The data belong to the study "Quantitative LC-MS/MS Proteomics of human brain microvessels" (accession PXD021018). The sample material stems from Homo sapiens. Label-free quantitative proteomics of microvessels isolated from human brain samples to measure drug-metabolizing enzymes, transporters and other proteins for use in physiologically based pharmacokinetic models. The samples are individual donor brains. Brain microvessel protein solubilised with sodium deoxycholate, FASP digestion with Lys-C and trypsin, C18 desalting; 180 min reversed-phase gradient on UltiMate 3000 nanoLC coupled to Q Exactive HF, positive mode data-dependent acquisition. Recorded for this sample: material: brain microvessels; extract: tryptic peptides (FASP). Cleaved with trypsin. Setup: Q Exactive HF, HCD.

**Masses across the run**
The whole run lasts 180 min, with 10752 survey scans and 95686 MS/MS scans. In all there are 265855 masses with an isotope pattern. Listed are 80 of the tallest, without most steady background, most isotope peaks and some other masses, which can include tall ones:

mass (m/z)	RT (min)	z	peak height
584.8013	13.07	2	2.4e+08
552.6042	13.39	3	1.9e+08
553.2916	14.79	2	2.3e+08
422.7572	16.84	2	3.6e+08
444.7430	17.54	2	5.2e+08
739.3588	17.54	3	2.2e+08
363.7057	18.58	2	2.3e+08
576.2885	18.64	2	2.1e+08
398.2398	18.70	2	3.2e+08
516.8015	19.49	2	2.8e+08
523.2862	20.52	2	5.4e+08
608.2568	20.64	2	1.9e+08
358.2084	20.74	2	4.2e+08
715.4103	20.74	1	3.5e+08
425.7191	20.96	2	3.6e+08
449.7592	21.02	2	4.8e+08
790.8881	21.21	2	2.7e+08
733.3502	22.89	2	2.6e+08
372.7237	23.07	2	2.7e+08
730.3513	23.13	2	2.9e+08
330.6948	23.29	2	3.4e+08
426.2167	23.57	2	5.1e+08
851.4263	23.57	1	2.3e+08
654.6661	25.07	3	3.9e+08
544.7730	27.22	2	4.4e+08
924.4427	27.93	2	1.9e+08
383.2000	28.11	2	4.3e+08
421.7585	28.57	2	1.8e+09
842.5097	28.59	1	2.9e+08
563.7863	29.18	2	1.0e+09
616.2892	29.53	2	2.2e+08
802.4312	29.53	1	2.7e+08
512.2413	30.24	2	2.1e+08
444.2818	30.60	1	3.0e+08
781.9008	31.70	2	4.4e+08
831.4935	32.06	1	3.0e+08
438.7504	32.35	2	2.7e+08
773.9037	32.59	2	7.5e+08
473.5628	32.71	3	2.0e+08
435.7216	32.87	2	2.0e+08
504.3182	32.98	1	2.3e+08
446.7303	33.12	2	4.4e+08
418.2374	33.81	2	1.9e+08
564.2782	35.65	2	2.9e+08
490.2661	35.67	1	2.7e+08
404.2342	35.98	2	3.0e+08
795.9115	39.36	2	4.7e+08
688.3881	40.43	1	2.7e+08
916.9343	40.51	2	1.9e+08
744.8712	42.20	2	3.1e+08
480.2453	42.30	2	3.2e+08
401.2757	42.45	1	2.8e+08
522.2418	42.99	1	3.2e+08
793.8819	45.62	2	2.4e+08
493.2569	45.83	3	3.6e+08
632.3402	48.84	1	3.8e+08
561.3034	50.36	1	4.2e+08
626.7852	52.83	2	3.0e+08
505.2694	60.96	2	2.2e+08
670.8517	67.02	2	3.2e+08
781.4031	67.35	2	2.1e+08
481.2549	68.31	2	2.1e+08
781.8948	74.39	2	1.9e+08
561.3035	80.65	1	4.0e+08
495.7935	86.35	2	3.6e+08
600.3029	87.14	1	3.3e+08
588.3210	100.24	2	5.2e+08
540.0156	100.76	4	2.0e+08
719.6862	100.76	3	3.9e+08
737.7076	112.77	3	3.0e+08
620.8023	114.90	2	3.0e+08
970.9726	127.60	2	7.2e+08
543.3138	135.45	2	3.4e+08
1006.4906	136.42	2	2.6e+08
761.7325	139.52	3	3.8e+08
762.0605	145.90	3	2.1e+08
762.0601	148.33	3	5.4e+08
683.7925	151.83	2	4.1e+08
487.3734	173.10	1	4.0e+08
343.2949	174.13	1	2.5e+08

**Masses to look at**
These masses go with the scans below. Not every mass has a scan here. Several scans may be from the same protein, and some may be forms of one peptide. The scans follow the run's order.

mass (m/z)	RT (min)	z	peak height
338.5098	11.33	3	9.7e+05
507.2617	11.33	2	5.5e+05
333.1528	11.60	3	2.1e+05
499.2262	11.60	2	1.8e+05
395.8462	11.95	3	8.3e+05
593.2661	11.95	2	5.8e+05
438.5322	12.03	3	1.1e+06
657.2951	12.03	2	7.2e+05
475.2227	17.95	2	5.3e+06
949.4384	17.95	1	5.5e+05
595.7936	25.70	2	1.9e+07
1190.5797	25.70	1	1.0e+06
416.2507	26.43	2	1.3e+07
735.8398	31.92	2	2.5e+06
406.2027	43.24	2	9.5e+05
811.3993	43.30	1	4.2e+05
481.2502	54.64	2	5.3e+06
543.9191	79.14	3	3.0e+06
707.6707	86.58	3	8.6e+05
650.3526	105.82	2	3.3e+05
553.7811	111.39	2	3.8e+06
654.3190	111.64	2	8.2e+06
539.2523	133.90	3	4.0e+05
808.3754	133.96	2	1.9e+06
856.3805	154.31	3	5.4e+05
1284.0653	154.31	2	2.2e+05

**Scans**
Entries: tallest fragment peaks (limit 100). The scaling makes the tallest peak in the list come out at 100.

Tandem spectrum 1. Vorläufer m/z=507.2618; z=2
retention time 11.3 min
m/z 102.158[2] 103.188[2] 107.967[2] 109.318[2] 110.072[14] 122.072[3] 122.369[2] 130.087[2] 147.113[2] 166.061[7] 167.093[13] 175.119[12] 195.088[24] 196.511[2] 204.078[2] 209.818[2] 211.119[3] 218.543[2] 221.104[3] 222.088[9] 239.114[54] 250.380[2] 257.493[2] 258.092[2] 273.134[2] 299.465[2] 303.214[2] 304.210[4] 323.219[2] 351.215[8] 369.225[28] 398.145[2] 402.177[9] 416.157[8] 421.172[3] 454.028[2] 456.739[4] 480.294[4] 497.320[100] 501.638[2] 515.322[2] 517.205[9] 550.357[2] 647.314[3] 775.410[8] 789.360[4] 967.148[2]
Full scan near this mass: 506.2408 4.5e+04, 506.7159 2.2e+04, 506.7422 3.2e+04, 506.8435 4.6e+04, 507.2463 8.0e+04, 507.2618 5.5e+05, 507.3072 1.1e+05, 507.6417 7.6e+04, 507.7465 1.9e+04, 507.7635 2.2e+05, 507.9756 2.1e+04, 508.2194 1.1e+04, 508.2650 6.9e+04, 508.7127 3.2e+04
Annotated peaks: 147.113 y1 +K, 303.214 y2 +R, 497.320 y4 +PP, 775.410 y6 +YD, 456.739 y7^2 +H, 239.114 b2 +TH, 402.177 b3 +Y, 517.205 b4 +D, 130.087 y1-NH3, 480.294 y4-NH3, 221.104 b2-H2O, 211.119 a2, 351.215 int(PPR), 416.157 int(HYD), 110.072 imm(H)
Best hit: THYDPPRK
Match confidence: 99%
From: Heterogeneous nuclear ribonucleoprotein H2 (HNRNPH2, P55795) (or a close relative)

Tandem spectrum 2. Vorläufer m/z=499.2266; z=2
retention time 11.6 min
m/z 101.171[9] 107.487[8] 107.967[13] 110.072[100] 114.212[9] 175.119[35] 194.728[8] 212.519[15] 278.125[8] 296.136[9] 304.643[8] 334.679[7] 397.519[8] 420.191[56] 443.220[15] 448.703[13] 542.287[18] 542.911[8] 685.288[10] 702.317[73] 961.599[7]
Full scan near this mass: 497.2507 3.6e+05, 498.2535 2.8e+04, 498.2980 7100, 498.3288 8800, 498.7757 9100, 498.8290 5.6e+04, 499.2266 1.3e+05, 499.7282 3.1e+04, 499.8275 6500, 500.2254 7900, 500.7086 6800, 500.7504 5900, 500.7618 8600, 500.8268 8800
Annotated peaks: 175.119 y1 +R, 443.220 y3 +HM, 542.287 y4 +V, 702.317 y5 +C(cam), 420.191 y6^2 +H, 448.703 y7^2 +G, 296.136 b3 +TGH, 685.288 y5-NH3, 110.072 imm(H)
Best hit: TGHC(cam)VHMR
Match confidence: 99%
From: Heterogeneous nuclear ribonucleoprotein H2 (HNRNPH2, P55795) (or a close relative)

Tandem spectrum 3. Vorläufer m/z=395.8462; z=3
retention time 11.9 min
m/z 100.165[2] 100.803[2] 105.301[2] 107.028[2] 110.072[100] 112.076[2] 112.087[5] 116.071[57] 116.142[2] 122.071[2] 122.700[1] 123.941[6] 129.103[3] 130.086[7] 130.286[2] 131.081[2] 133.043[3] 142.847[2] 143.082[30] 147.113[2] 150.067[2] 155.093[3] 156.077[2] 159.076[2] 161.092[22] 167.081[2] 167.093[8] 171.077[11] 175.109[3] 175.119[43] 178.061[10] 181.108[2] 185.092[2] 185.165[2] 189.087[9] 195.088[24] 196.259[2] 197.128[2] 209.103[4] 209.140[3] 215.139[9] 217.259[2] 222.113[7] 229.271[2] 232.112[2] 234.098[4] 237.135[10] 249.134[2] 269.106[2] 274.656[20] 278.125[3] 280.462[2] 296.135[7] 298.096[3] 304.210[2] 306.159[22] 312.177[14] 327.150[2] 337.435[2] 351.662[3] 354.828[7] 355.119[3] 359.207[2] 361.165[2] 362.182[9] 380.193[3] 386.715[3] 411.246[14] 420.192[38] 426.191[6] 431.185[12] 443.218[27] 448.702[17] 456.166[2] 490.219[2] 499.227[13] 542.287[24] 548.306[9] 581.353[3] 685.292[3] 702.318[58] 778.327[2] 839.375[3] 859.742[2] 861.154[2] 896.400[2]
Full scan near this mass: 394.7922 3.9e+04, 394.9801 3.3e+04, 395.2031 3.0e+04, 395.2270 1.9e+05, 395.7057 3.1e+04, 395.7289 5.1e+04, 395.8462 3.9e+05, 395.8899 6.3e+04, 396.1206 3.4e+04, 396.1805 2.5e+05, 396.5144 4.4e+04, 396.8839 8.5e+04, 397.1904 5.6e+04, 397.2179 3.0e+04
Relative to scan 2, the neutral mass is about 188.08 Da heavier. Shared peaks include that scan's y1, y3, y4, y5, y6^2 and y7^2.
Annotated peaks: 175.119 y1 +R, 306.159 y2 +M, 443.218 y3 +H, 222.113 y3^2, 542.287 y4 +V, 702.318 y5 +C(cam), 351.662 y5^2, 839.375 y6 +H, 420.192 y6^2, 896.400 y7 +G, 448.702 y7^2, 499.227 y8^2 +T, 189.087 b2 +ST, 426.191 y3-NH3, 685.292 y5-NH3, 490.219 y8-H2O^2, 171.077 b2-H2O, 161.092 a2, 131.081 int(TG-CO), 159.076 int(TG), 167.093 int(GH-CO), 195.088 int(GH), 209.140 int(VH-CO), 237.135 int(VH), 269.106 int(HM), 278.125 int(TGH-H2O), 296.135 int(TGH), 298.096 int(HC(cam)), 355.119 int(GHC(cam)), 456.166 int(TGHC(cam)), 110.072 imm(H), 112.087 imm(R-NH3), 133.043 imm(C(cam))
Best hit: STTGHC(cam)VHMR
Match confidence: 99%
From: Heterogeneous nuclear ribonucleoprotein H2 (HNRNPH2, P55795) (or a close relative)

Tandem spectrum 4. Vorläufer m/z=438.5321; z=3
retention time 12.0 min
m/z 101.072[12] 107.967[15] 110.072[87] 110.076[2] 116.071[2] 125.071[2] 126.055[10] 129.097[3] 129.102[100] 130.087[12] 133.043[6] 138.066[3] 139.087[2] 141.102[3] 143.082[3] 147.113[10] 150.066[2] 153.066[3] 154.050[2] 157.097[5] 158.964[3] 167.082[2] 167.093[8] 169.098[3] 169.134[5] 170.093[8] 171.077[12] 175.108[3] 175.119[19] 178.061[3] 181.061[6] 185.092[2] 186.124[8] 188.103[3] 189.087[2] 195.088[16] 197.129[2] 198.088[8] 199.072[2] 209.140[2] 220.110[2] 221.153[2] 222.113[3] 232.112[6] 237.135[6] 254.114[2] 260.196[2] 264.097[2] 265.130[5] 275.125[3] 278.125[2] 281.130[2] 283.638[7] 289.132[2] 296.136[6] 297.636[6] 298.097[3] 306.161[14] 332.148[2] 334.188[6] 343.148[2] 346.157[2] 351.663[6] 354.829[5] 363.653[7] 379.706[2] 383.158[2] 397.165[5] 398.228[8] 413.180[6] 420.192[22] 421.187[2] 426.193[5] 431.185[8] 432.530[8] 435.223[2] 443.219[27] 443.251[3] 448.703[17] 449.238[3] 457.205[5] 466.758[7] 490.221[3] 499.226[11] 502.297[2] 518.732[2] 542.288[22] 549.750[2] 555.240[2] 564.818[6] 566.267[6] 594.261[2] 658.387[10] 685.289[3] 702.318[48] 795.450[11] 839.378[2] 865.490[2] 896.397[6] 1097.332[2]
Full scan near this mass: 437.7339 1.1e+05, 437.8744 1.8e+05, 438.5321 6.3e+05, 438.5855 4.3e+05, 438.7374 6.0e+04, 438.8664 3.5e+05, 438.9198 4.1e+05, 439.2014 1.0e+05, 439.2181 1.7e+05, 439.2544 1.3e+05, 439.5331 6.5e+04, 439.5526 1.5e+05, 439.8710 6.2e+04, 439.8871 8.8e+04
Compared with scan 3, this peptide measures about 128.06 Da heavier. Recurring here: that scan's y4, y5, y5^2, y6, y6^2, y7, y7^2 and y8^2.
Annotated peaks: 175.119 y1 +R, 306.161 y2 +M, 443.219 y3 +H, 222.113 y3^2, 542.288 y4 +V, 702.318 y5 +C(cam), 351.663 y5^2, 839.378 y6 +H, 420.192 y6^2, 896.397 y7 +G, 448.703 y7^2, 499.226 y8^2 +T, 549.750 y9^2 +T, 289.132 y2-NH3, 426.193 y3-NH3, 685.289 y5-NH3, 343.148 y5-NH3^2, 490.221 y8-H2O^2, 198.088 b2-H2O, 199.072 b2-NH3, 457.205 b5-H2O, 594.261 b6-H2O, 297.636 b6-H2O^2, 101.072 a1, 188.103 a2, 432.530 prec-H2O^3, 167.093 int(GH-CO), 171.077 int(ST-H2O), 189.087 int(ST), 195.088 int(GH), 209.140 int(VH-CO), 237.135 int(VH), 278.125 int(TGH-H2O), 296.136 int(TGH), 298.097 int(HC(cam)), 397.165 int(HC(cam)V), 110.072 imm(H), 133.043 imm(C(cam))
Best hit: QSTTGHC(cam)VHMR
Match confidence: 99%
From: Heterogeneous nuclear ribonucleoprotein H2 (HNRNPH2, P55795) (or a close relative)

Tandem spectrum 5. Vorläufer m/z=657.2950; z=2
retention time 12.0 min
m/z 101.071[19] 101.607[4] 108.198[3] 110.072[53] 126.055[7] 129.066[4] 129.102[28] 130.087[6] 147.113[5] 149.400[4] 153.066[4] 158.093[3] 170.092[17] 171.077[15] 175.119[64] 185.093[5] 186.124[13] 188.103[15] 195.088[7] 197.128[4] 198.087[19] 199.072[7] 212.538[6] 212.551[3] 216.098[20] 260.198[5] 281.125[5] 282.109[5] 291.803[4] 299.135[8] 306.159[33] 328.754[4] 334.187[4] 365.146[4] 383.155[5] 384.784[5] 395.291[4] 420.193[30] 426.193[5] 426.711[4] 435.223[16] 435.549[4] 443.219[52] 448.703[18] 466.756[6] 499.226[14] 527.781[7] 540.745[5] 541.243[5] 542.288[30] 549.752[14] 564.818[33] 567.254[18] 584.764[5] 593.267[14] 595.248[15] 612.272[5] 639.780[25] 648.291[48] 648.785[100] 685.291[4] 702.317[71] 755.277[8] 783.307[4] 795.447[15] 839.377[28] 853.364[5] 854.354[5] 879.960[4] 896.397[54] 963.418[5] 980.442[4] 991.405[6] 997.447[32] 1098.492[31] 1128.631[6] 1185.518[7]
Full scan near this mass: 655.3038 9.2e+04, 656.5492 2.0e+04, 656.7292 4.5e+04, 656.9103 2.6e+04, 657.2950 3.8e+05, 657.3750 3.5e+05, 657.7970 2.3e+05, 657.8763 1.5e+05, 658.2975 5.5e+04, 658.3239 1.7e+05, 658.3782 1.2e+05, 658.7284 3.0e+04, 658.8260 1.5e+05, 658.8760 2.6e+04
Same neutral mass as scan 4, at another charge and at about the same time. Shared peaks include scan 4's y4, y5, y6, y6^2, y7, y7^2, y8^2 and y9^2.
Annotated peaks: 175.119 y1 +R, 306.159 y2 +M, 443.219 y3 +H, 542.288 y4 +V, 702.317 y5 +C(cam), 839.377 y6 +H, 420.193 y6^2, 896.397 y7 +G, 448.703 y7^2, 997.447 y8 +T, 499.226 y8^2, 1098.492 y9 +T, 549.752 y9^2, 1185.518 y10 +S, 593.267 y10^2, 216.098 b2 +QS, 612.272 b6, 158.093 y1-NH3, 426.193 y3-NH3, 685.291 y5-NH3, 540.745 y9-H2O^2, 198.087 b2-H2O, 199.072 b2-NH3, 299.135 b3-H2O, 595.248 b6-NH3, 755.277 b7-NH3, 853.364 b8-H2O, 854.354 b8-NH3, 991.405 b9-NH3, 101.071 a1, 188.103 a2, 648.291 prec-H2O^2, 648.785 prec-NH3^2, 195.088 int(GH), 110.072 imm(H), 541.243 y9-H2O^2 isotope
Best hit: QSTTGHC(cam)VHMR
Match confidence: 99%
From: Heterogeneous nuclear ribonucleoprotein H2 (HNRNPH2, P55795) (or a close relative)

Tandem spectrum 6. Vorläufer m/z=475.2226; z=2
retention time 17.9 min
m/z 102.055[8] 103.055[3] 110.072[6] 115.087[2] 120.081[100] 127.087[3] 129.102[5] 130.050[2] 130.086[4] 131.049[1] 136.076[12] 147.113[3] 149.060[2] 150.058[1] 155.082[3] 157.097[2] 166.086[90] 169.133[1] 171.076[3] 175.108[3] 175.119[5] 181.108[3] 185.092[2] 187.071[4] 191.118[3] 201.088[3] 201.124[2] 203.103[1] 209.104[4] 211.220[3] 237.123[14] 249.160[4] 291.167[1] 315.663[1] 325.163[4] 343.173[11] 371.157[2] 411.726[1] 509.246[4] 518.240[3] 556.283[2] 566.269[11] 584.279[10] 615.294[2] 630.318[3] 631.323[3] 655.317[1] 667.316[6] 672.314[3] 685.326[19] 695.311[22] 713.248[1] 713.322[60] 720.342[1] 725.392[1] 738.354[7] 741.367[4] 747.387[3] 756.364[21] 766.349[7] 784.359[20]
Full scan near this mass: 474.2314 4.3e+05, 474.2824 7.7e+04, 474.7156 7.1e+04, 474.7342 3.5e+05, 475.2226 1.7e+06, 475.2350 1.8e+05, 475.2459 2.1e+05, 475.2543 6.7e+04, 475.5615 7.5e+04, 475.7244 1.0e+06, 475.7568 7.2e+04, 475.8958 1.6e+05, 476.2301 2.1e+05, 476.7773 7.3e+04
Annotated peaks: 166.086 y1 +F, 237.123 y2 +A, 187.071 b2 +EG, 343.173 b3 +R, 584.279 b6 +PSG, 713.322 b7 +E, 784.359 b8 +A, 325.163 b3-H2O, 509.246 b5-H2O, 566.269 b6-H2O, 695.311 b7-H2O, 766.349 b8-H2O, 102.055 a1, 556.283 a6, 685.326 a7, 756.364 a8, 157.097 int(PS-CO), 185.092 int(PS), 201.088 int(EA), 371.157 int(PSGE), 120.081 imm(F)
Best hit: EGRPSGEAF
Match confidence: 99%
From: Heterogeneous nuclear ribonucleoprotein H2 (HNRNPH2, P55795) (or a close relative)

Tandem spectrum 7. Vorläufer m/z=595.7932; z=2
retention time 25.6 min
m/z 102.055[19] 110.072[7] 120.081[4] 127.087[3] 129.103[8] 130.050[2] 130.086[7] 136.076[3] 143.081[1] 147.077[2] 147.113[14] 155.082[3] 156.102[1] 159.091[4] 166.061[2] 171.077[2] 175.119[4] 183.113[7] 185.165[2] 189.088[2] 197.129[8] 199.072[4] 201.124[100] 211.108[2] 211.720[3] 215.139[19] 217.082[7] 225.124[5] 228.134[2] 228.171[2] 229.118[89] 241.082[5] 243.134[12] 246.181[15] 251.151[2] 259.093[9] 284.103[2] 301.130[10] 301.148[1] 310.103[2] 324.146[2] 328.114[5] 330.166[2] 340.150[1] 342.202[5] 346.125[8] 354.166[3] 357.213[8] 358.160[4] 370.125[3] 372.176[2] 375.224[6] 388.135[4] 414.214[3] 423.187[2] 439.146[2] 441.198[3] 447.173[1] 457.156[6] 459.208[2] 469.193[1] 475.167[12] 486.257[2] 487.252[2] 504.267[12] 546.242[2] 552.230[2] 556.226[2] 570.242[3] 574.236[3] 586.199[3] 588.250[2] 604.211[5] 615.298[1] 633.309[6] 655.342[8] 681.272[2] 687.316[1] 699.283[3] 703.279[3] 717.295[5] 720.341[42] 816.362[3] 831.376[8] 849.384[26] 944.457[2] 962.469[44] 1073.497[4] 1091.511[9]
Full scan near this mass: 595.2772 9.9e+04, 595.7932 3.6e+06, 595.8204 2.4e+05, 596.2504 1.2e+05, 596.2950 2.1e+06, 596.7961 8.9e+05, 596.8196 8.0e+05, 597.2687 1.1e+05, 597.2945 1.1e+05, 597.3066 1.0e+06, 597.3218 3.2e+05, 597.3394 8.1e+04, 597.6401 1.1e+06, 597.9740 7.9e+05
Annotated peaks: 147.113 y1 +K, 246.181 y2 +V, 375.224 y3 +E, 504.267 y4 +E, 633.309 y5 +E, 720.341 y6 +S, 849.384 y7 +E, 962.469 y8 +L, 1091.511 y9 +E, 229.118 b2 +VE, 342.202 b3 +L, 687.316 b6 +ESE, 816.362 b7 +E, 129.103 y1-H2O, 130.086 y1-NH3, 228.171 y2-H2O, 357.213 y3-H2O, 486.257 y4-H2O, 615.298 y5-H2O, 831.376 y7-H2O, 944.457 y8-H2O, 1073.497 y9-H2O, 211.108 b2-H2O, 201.124 a2, 189.088 int(ES-CO), 199.072 int(ES-H2O), 215.139 int(EL-CO), 217.082 int(ES), 225.124 int(EL-H2O), 241.082 int(EE-H2O), 243.134 int(EL), 259.093 int(EE), 328.114 int(ESE-H2O), 330.166 int(LES), 340.150 int(EEV-H2O), 346.125 int(ESE), 354.166 int(ELE-H2O), 358.160 int(EEV), 370.125 int(EEE-H2O), 372.176 int(ELE), 388.135 int(EEE), 459.208 int(ELES), 475.167 int(ESEE), 102.055 imm(E)
Best hit: VELESEEEVK
Match confidence: 99%
From: Heterogeneous nuclear ribonucleoprotein H2 (HNRNPH2, P55795)

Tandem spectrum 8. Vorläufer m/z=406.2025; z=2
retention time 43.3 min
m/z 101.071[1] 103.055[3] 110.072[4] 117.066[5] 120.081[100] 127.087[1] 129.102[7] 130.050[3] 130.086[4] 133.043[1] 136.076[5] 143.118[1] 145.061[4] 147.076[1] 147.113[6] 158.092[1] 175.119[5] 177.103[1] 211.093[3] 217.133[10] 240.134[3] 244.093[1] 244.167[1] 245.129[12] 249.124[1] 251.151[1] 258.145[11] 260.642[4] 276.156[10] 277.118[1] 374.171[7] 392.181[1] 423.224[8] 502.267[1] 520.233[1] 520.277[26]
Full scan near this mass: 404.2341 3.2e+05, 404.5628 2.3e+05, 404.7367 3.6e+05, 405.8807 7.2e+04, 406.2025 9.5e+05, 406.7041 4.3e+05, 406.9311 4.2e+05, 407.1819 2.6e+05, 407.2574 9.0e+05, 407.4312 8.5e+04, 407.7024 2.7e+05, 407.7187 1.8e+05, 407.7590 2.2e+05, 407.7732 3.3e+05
Annotated peaks: 147.113 y1 +K, 276.156 y2 +E, 423.224 y3 +F, 520.277 y4 +P, 260.642 y4^2, 145.061 b2 +SG, 129.102 y1-H2O, 130.086 y1-NH3, 258.145 y2-H2O, 502.267 y4-H2O, 117.066 a2, 217.133 int(FP-CO), 245.129 int(FP), 249.124 int(FE-CO), 277.118 int(FE), 374.171 int(PFE), 120.081 imm(F)
Best hit: SGFPFEK
Match confidence: 99%
From: Protein DEK (DEK, P35659)

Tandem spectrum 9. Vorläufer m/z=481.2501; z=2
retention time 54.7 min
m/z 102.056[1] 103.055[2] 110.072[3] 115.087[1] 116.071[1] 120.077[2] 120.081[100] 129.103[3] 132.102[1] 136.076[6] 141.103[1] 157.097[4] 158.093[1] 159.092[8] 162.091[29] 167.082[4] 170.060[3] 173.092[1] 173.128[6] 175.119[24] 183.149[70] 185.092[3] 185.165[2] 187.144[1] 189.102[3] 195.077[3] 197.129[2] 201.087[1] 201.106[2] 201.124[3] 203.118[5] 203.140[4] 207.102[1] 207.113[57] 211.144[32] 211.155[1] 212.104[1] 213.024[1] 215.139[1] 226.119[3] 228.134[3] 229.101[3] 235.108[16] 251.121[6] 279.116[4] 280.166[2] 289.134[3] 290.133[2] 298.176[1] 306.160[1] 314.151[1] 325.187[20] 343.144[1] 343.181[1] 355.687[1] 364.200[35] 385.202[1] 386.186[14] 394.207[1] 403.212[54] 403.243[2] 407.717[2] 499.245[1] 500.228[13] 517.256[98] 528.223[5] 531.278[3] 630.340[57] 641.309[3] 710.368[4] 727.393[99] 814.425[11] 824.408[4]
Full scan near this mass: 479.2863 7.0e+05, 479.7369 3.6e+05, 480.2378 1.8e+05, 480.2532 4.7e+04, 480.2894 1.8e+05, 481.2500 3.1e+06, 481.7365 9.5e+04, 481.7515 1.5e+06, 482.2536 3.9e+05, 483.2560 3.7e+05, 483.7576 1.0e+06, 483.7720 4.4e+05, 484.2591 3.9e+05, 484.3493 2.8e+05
Annotated peaks: 175.119 y1 +R, 306.160 y2 +M, 403.212 y3 +P, 517.256 y4 +N, 630.340 y5 +L, 727.393 y6 +P, 364.200 y6^2, 814.425 y7 +S, 407.717 y7^2, 235.108 b2 +FS, 158.093 y1-NH3, 289.134 y2-NH3, 385.202 y3-H2O, 386.186 y3-NH3, 499.245 y4-H2O, 500.228 y4-NH3, 710.368 y6-NH3, 355.687 y6-NH3^2, 314.151 b3-H2O, 207.113 a2, 157.097 int(SP-CO), 167.082 int(SP-H2O), 183.149 int(PL-CO), 185.092 int(SP), 201.106 int(PM-CO), 211.144 int(PL), 212.104 int(NP), 228.134 int(LN), 229.101 int(PM), 280.166 int(SPL-H2O), 298.176 int(SPL), 325.187 int(PLN), 343.144 int(NPM), 120.081 imm(F)
Best hit: FSPLNPMR
Match confidence: 99%
From: Heterogeneous nuclear ribonucleoprotein H2 (HNRNPH2, P55795)

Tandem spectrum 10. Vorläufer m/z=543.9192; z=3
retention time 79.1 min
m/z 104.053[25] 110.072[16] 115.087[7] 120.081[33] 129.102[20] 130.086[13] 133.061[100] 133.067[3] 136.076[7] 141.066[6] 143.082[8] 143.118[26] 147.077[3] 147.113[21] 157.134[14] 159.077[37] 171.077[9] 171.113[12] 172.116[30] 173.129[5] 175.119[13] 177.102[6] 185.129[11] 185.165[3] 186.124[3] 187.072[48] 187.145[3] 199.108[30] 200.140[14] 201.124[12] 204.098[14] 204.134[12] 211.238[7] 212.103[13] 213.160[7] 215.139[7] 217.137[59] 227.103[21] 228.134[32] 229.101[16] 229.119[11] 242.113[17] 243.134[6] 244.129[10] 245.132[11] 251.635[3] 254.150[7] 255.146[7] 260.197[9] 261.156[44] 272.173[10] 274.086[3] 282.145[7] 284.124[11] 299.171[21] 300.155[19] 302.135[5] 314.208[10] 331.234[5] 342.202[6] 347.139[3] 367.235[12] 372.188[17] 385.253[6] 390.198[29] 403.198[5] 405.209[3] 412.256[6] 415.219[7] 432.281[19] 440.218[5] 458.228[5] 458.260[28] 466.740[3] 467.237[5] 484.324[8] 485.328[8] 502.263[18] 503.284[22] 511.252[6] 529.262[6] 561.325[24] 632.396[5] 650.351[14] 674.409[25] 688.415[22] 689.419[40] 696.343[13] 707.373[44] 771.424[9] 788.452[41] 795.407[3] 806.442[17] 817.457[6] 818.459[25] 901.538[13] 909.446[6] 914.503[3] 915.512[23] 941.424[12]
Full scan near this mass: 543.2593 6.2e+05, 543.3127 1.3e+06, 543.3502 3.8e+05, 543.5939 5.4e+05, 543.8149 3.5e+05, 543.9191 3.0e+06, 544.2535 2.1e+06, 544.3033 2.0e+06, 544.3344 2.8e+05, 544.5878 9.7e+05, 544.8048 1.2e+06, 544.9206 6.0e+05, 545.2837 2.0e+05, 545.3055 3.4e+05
Annotated peaks: -
Best hit: unknown
Seems to contain ions of: DALNIETAIK [z=2] - 147.113 y1, 187.072 b2, 260.197 y2, 300.155 b3, 331.234 y3, 432.281 y4, 561.325 y5, 674.409 y6, 788.452 y7, 901.538 y8

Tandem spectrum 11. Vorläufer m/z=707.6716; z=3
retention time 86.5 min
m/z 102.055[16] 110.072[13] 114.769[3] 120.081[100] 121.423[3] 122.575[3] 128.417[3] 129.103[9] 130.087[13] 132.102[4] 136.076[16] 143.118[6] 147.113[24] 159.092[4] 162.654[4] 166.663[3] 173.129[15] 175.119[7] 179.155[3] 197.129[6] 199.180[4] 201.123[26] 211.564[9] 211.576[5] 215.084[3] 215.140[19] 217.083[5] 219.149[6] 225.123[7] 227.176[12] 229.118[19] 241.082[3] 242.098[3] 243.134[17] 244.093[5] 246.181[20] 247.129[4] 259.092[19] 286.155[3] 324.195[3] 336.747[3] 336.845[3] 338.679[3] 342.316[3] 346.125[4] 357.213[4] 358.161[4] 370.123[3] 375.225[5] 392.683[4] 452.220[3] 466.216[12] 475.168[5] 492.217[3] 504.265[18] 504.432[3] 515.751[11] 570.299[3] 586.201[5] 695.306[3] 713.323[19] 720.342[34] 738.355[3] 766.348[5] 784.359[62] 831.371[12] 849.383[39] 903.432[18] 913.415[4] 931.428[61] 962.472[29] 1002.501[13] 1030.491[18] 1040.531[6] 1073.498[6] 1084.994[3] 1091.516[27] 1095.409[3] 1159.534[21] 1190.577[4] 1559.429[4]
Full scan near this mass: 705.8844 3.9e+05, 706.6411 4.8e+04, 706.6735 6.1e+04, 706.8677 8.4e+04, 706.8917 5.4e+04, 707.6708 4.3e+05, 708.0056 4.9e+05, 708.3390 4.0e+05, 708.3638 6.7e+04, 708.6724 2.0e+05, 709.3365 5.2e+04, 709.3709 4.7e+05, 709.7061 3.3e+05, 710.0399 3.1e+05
Against scan 7, this peptide measures about 930.42 Da heavier. The peaks in common include that scan's y1, y2, y3, y4, y6, y7, y8 and y9. Shifted by that mass: scan 7's b2 to 1159.534 (b11 here).
Annotated peaks: 147.113 y1 +K, 246.181 y2 +V, 375.225 y3 +E, 504.265 y4 +E, 720.342 y6 +SE, 849.383 y7 +E, 962.472 y8 +L, 1091.516 y9 +E, 1190.577 y10 +V, 713.323 b7, 784.359 b8 +A, 392.683 b8^2, 931.428 b9 +F, 466.216 b9^2, 1030.491 b10 +V, 515.751 b10^2, 1159.534 b11 +E, 129.103 y1-H2O, 130.087 y1-NH3, 357.213 y3-H2O, 831.371 y7-H2O, 1073.498 y9-H2O, 695.306 b7-H2O, 766.348 b8-H2O, 913.415 b9-H2O, 102.055 a1, 903.432 a9, 1002.501 a10, 201.123 int(VE-CO), 215.140 int(EL-CO), 217.083 int(ES), 225.123 int(EL-H2O), 229.118 int(VE), 241.082 int(EE-H2O), 243.134 int(EL), 259.092 int(EE), 346.125 int(ESE), 358.161 int(EEV), 475.168 int(ESEE), 120.081 imm(F)
Best hit: EGRPSGEAFVELESEEEVK
Match confidence: 99%
From: Heterogeneous nuclear ribonucleoprotein H2 (HNRNPH2, P55795)

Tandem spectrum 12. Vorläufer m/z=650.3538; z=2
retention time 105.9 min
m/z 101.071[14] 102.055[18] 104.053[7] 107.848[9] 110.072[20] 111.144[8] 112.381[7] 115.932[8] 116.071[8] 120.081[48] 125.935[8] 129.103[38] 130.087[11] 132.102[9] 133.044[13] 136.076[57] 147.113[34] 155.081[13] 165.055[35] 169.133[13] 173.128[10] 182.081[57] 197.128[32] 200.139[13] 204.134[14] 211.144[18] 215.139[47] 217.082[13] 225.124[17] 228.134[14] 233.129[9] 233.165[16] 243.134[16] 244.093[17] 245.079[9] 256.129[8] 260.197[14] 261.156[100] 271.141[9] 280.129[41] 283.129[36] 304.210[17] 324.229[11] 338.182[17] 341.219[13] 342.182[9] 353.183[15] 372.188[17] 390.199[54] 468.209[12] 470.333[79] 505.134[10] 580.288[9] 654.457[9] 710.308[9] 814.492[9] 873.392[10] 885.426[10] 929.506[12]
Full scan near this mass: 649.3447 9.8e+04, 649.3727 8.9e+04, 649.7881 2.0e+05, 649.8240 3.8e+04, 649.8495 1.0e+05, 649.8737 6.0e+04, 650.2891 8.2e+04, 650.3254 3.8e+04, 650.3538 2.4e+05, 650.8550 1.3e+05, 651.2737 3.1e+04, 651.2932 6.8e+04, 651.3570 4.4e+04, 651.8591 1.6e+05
Annotated peaks: 147.113 y1 +K, 260.197 y2 +L, 470.333 y4 +PL, 654.457 y6 +AL, 814.492 y7 +C(cam), 929.506 y8 +D, 243.134 b2 +EL, 129.103 y1-H2O, 130.087 y1-NH3, 225.124 b2-H2O, 353.183 b3-H2O, 468.209 b4-H2O, 102.055 a1, 215.139 a2, 324.229 int(LPL), 101.071 imm(Q), 133.044 imm(C(cam))
Best hit: ELQDC(cam)ALPLLK
Match confidence: 99%
From: Malate dehydrogenase, cytoplasmic (MDH1, P40925)

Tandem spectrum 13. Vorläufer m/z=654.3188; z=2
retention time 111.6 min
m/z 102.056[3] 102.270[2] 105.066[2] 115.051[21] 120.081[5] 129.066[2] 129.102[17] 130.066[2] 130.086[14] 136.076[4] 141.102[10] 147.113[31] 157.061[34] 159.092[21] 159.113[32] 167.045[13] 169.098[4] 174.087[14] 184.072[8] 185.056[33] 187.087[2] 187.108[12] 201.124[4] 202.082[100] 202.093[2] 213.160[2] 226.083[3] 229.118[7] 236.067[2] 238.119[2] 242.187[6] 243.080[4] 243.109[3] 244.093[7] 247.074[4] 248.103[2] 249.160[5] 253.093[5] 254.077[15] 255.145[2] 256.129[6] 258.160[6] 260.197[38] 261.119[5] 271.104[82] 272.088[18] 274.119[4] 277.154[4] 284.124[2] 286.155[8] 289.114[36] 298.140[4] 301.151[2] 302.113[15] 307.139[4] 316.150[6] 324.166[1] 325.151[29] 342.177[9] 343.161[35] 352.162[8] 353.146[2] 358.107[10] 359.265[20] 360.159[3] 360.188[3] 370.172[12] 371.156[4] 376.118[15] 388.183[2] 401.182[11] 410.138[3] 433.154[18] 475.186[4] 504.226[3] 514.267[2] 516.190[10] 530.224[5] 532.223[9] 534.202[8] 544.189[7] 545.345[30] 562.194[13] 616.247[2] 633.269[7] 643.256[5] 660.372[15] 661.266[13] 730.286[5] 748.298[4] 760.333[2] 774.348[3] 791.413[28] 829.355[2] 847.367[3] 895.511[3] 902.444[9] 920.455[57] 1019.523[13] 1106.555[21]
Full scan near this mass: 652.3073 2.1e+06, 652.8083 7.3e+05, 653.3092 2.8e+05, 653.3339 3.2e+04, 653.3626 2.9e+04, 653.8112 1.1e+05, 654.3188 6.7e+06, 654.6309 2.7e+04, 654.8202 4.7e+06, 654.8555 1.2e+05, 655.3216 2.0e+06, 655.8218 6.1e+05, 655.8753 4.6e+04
Annotated peaks: 147.113 y1 +K, 260.197 y2 +L, 359.265 y3 +V, 545.345 y4 +W, 660.372 y5 +D, 791.413 y6 +M, 920.455 y7 +E, 1019.523 y8 +V, 1106.555 y9 +S, 202.082 b2 +SN, 289.114 b3 +S, 388.183 b4 +V, 129.102 y1-H2O, 130.086 y1-NH3, 242.187 y2-H2O, 902.444 y7-H2O, 184.072 b2-H2O, 185.056 b2-NH3, 271.104 b3-H2O, 272.088 b3-NH3, 370.172 b4-H2O, 371.156 b4-NH3, 174.087 a2, 261.119 a3, 360.188 a4, 159.113 int(SV-CO), 169.098 int(SV-H2O), 187.108 int(SV), 201.124 int(VE-CO), 213.160 int(VL), 229.118 int(VE), 247.074 int(MD), 258.160 int(WV-CO), 274.119 int(DW-CO), 286.155 int(WV), 298.140 int(SVE-H2O), 301.151 int(NSV), 302.113 int(DW), 316.150 int(SVE), 358.107 int(EMD-H2O), 360.159 int(VEM), 376.118 int(EMD), 401.182 int(DWV), 433.154 int(MDW), 475.186 int(VEMD), 514.267 int(DWVL), 532.223 int(MDWV), 562.194 int(EMDW), 102.056 imm(E), 159.092 imm(W)
Best hit: SNSVEMDWVLK
Match confidence: 99%
From: Heterogeneous nuclear ribonucleoprotein H2 (HNRNPH2, P55795)

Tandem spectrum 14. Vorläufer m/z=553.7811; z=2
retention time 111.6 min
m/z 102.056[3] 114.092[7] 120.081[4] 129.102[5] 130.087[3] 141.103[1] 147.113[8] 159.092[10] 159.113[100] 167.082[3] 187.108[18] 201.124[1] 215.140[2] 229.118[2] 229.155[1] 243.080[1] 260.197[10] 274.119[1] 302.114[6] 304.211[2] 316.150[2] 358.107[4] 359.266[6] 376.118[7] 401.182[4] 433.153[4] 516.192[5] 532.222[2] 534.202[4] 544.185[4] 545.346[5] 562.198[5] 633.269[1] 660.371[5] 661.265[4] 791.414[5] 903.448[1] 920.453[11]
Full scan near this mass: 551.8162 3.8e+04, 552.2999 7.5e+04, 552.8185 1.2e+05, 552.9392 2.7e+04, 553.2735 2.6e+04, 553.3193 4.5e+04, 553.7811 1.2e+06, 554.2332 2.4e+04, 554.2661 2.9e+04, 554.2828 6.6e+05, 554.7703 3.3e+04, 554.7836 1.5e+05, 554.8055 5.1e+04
Compared with scan 13, the neutral mass is about 201.08 Da lighter. The peaks in common include scan 13's y1, y2, y3, y4, y5, y6 and y7. Shifted by that mass: scan 13's b4 to 187.108 (b2 here).
Annotated peaks: 147.113 y1 +K, 260.197 y2 +L, 359.266 y3 +V, 545.346 y4 +W, 660.371 y5 +D, 791.414 y6 +M, 920.453 y7 +E, 187.108 b2 +SV, 316.150 b3 +E, 129.102 y1-H2O, 130.087 y1-NH3, 159.113 a2, 201.124 int(VE-CO), 229.118 int(VE), 274.119 int(DW-CO), 302.114 int(DW), 358.107 int(EMD-H2O), 376.118 int(EMD), 401.182 int(DWV), 433.153 int(MDW), 532.222 int(MDWV), 562.198 int(EMDW), 102.056 imm(E), 159.092 imm(W)
Best hit: SVEMDWVLK
Match confidence: 99%
From: Heterogeneous nuclear ribonucleoprotein H2 (HNRNPH2, P55795)

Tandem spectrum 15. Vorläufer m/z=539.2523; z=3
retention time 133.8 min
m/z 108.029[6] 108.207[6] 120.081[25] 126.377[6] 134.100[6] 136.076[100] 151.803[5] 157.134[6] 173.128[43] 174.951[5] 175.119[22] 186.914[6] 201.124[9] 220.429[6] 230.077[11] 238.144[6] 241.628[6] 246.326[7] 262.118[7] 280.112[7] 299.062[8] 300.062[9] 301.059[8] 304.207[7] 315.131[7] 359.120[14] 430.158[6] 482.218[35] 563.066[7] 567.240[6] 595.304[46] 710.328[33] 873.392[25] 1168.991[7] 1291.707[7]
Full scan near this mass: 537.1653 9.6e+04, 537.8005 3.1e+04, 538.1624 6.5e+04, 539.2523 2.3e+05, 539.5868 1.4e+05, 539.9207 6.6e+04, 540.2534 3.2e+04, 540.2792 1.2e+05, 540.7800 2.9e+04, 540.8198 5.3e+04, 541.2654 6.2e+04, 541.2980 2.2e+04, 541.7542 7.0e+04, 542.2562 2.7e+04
Annotated peaks: 175.119 y1 +R, 482.218 y3 +C(cam)F, 595.304 y4 +I, 710.328 y5 +D, 873.392 y6 +Y, 201.124 b2 +SI, 173.128 a2, 230.077 int(DN), 315.131 int(NEA), 359.120 int(DNE), 430.158 int(DNEA), 120.081 imm(F), 136.076 imm(Y)
Best hit: SIDNEALYDIC(cam)FR
Match confidence: 99%
From: Tubulin beta-2A chain (TUBB2A, Q13885)

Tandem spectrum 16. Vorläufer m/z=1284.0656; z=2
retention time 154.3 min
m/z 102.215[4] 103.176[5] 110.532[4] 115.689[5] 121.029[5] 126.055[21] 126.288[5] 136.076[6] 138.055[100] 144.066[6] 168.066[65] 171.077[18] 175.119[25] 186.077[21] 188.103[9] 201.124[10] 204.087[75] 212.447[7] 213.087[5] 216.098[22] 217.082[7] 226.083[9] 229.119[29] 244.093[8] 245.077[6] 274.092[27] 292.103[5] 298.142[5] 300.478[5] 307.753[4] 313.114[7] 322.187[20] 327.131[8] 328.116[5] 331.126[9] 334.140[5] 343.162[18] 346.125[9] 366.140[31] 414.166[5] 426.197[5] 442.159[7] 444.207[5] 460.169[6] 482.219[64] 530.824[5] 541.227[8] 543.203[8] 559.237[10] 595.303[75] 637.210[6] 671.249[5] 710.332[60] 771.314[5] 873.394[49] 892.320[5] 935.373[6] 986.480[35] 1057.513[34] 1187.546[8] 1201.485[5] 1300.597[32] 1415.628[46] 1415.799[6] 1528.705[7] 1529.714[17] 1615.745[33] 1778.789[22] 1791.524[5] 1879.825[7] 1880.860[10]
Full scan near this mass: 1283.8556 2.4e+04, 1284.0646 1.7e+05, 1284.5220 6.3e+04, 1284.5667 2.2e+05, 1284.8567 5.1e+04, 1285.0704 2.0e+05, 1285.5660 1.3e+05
Compared with scan 15, this peptide measures about 951.38 Da heavier. Shared peaks include scan 15's y1, y3, y4, y5 and y6.
Annotated peaks: 175.119 y1 +R, 322.187 y2 +F, 482.219 y3 +C(cam), 595.303 y4 +I, 710.332 y5 +D, 873.394 y6 +Y, 986.480 y7 +L, 1057.513 y8 +A, 1300.597 y10 +NE, 1415.628 y11 +D, 1528.705 y12 +I, 1615.745 y13 +S, 229.119 b2 +VE, 343.162 b3 +N, 444.207 b4 +T, 559.237 b5 +D, 426.197 b4-H2O, 541.227 b5-H2O, 671.249 b6-NH3, 771.314 b7-H2O, 935.373 b8-NH3, 201.124 a2, 188.103 int(NT-CO), 216.098 int(NT), 217.082 int(TD), 226.083 int(EN-H2O), 244.093 int(EN), 245.077 int(DE), 313.114 int(NTD-H2O), 328.116 int(TDE-H2O), 331.126 int(NTD), 346.125 int(TDE), 460.169 int(ENTD), 136.076 imm(Y)
Best hit: VENTDETYSIDNEALYDIC(cam)FR
Match confidence: 99%
From: Tubulin beta-2A chain (TUBB2A, Q13885)

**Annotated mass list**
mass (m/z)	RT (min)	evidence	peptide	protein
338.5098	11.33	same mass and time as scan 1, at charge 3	THYDPPRK	HNRNPH2 (or a close relative)
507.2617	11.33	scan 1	THYDPPRK	HNRNPH2 (or a close relative)
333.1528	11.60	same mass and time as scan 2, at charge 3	TGHC(cam)VHMR	HNRNPH2 (or a close relative)
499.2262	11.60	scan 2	TGHC(cam)VHMR	HNRNPH2 (or a close relative)
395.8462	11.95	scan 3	STTGHC(cam)VHMR	HNRNPH2 (or a close relative)
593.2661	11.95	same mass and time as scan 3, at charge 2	STTGHC(cam)VHMR	HNRNPH2 (or a close relative)
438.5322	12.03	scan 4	QSTTGHC(cam)VHMR	HNRNPH2 (or a close relative)
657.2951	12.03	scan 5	QSTTGHC(cam)VHMR	HNRNPH2 (or a close relative)
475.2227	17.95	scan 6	EGRPSGEAF	HNRNPH2 (or a close relative)
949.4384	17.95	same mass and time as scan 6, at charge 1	EGRPSGEAF	HNRNPH2 (or a close relative)
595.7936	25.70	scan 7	VELESEEEVK	HNRNPH2
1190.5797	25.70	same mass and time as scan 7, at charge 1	VELESEEEVK	HNRNPH2
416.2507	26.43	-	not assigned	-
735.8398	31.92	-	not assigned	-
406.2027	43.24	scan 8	SGFPFEK	DEK
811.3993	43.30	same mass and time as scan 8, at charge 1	SGFPFEK	DEK
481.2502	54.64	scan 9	FSPLNPMR	HNRNPH2
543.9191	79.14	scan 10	not assigned	-
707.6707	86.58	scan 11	EGRPSGEAFVELESEEEVK	HNRNPH2
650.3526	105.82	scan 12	ELQDC(cam)ALPLLK	MDH1
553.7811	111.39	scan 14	SVEMDWVLK	HNRNPH2
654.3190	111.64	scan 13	SNSVEMDWVLK	HNRNPH2
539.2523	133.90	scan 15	SIDNEALYDIC(cam)FR	TUBB2A
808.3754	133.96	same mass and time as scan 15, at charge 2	SIDNEALYDIC(cam)FR	TUBB2A
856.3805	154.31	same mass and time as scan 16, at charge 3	VENTDETYSIDNEALYDIC(cam)FR	TUBB2A
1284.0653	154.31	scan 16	VENTDETYSIDNEALYDIC(cam)FR	TUBB2A

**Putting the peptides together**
- Scans 1, 2, 3, 4, 5, 6, 7, 9, 11, 13 and 14: 10 peptides of Heterogeneous nuclear ribonucleoprotein H2 (HNRNPH2, P55795). These scans cover residues 50-68, 88-98, 193-200, 284-294 and 309-316 of its 449 residues. 5 of the peptides could also come from a close relative.
- Scans 15 and 16: 2 peptides of Tubulin beta-2A chain (TUBB2A, Q13885). These scans cover residues 193-213 of its 445 residues.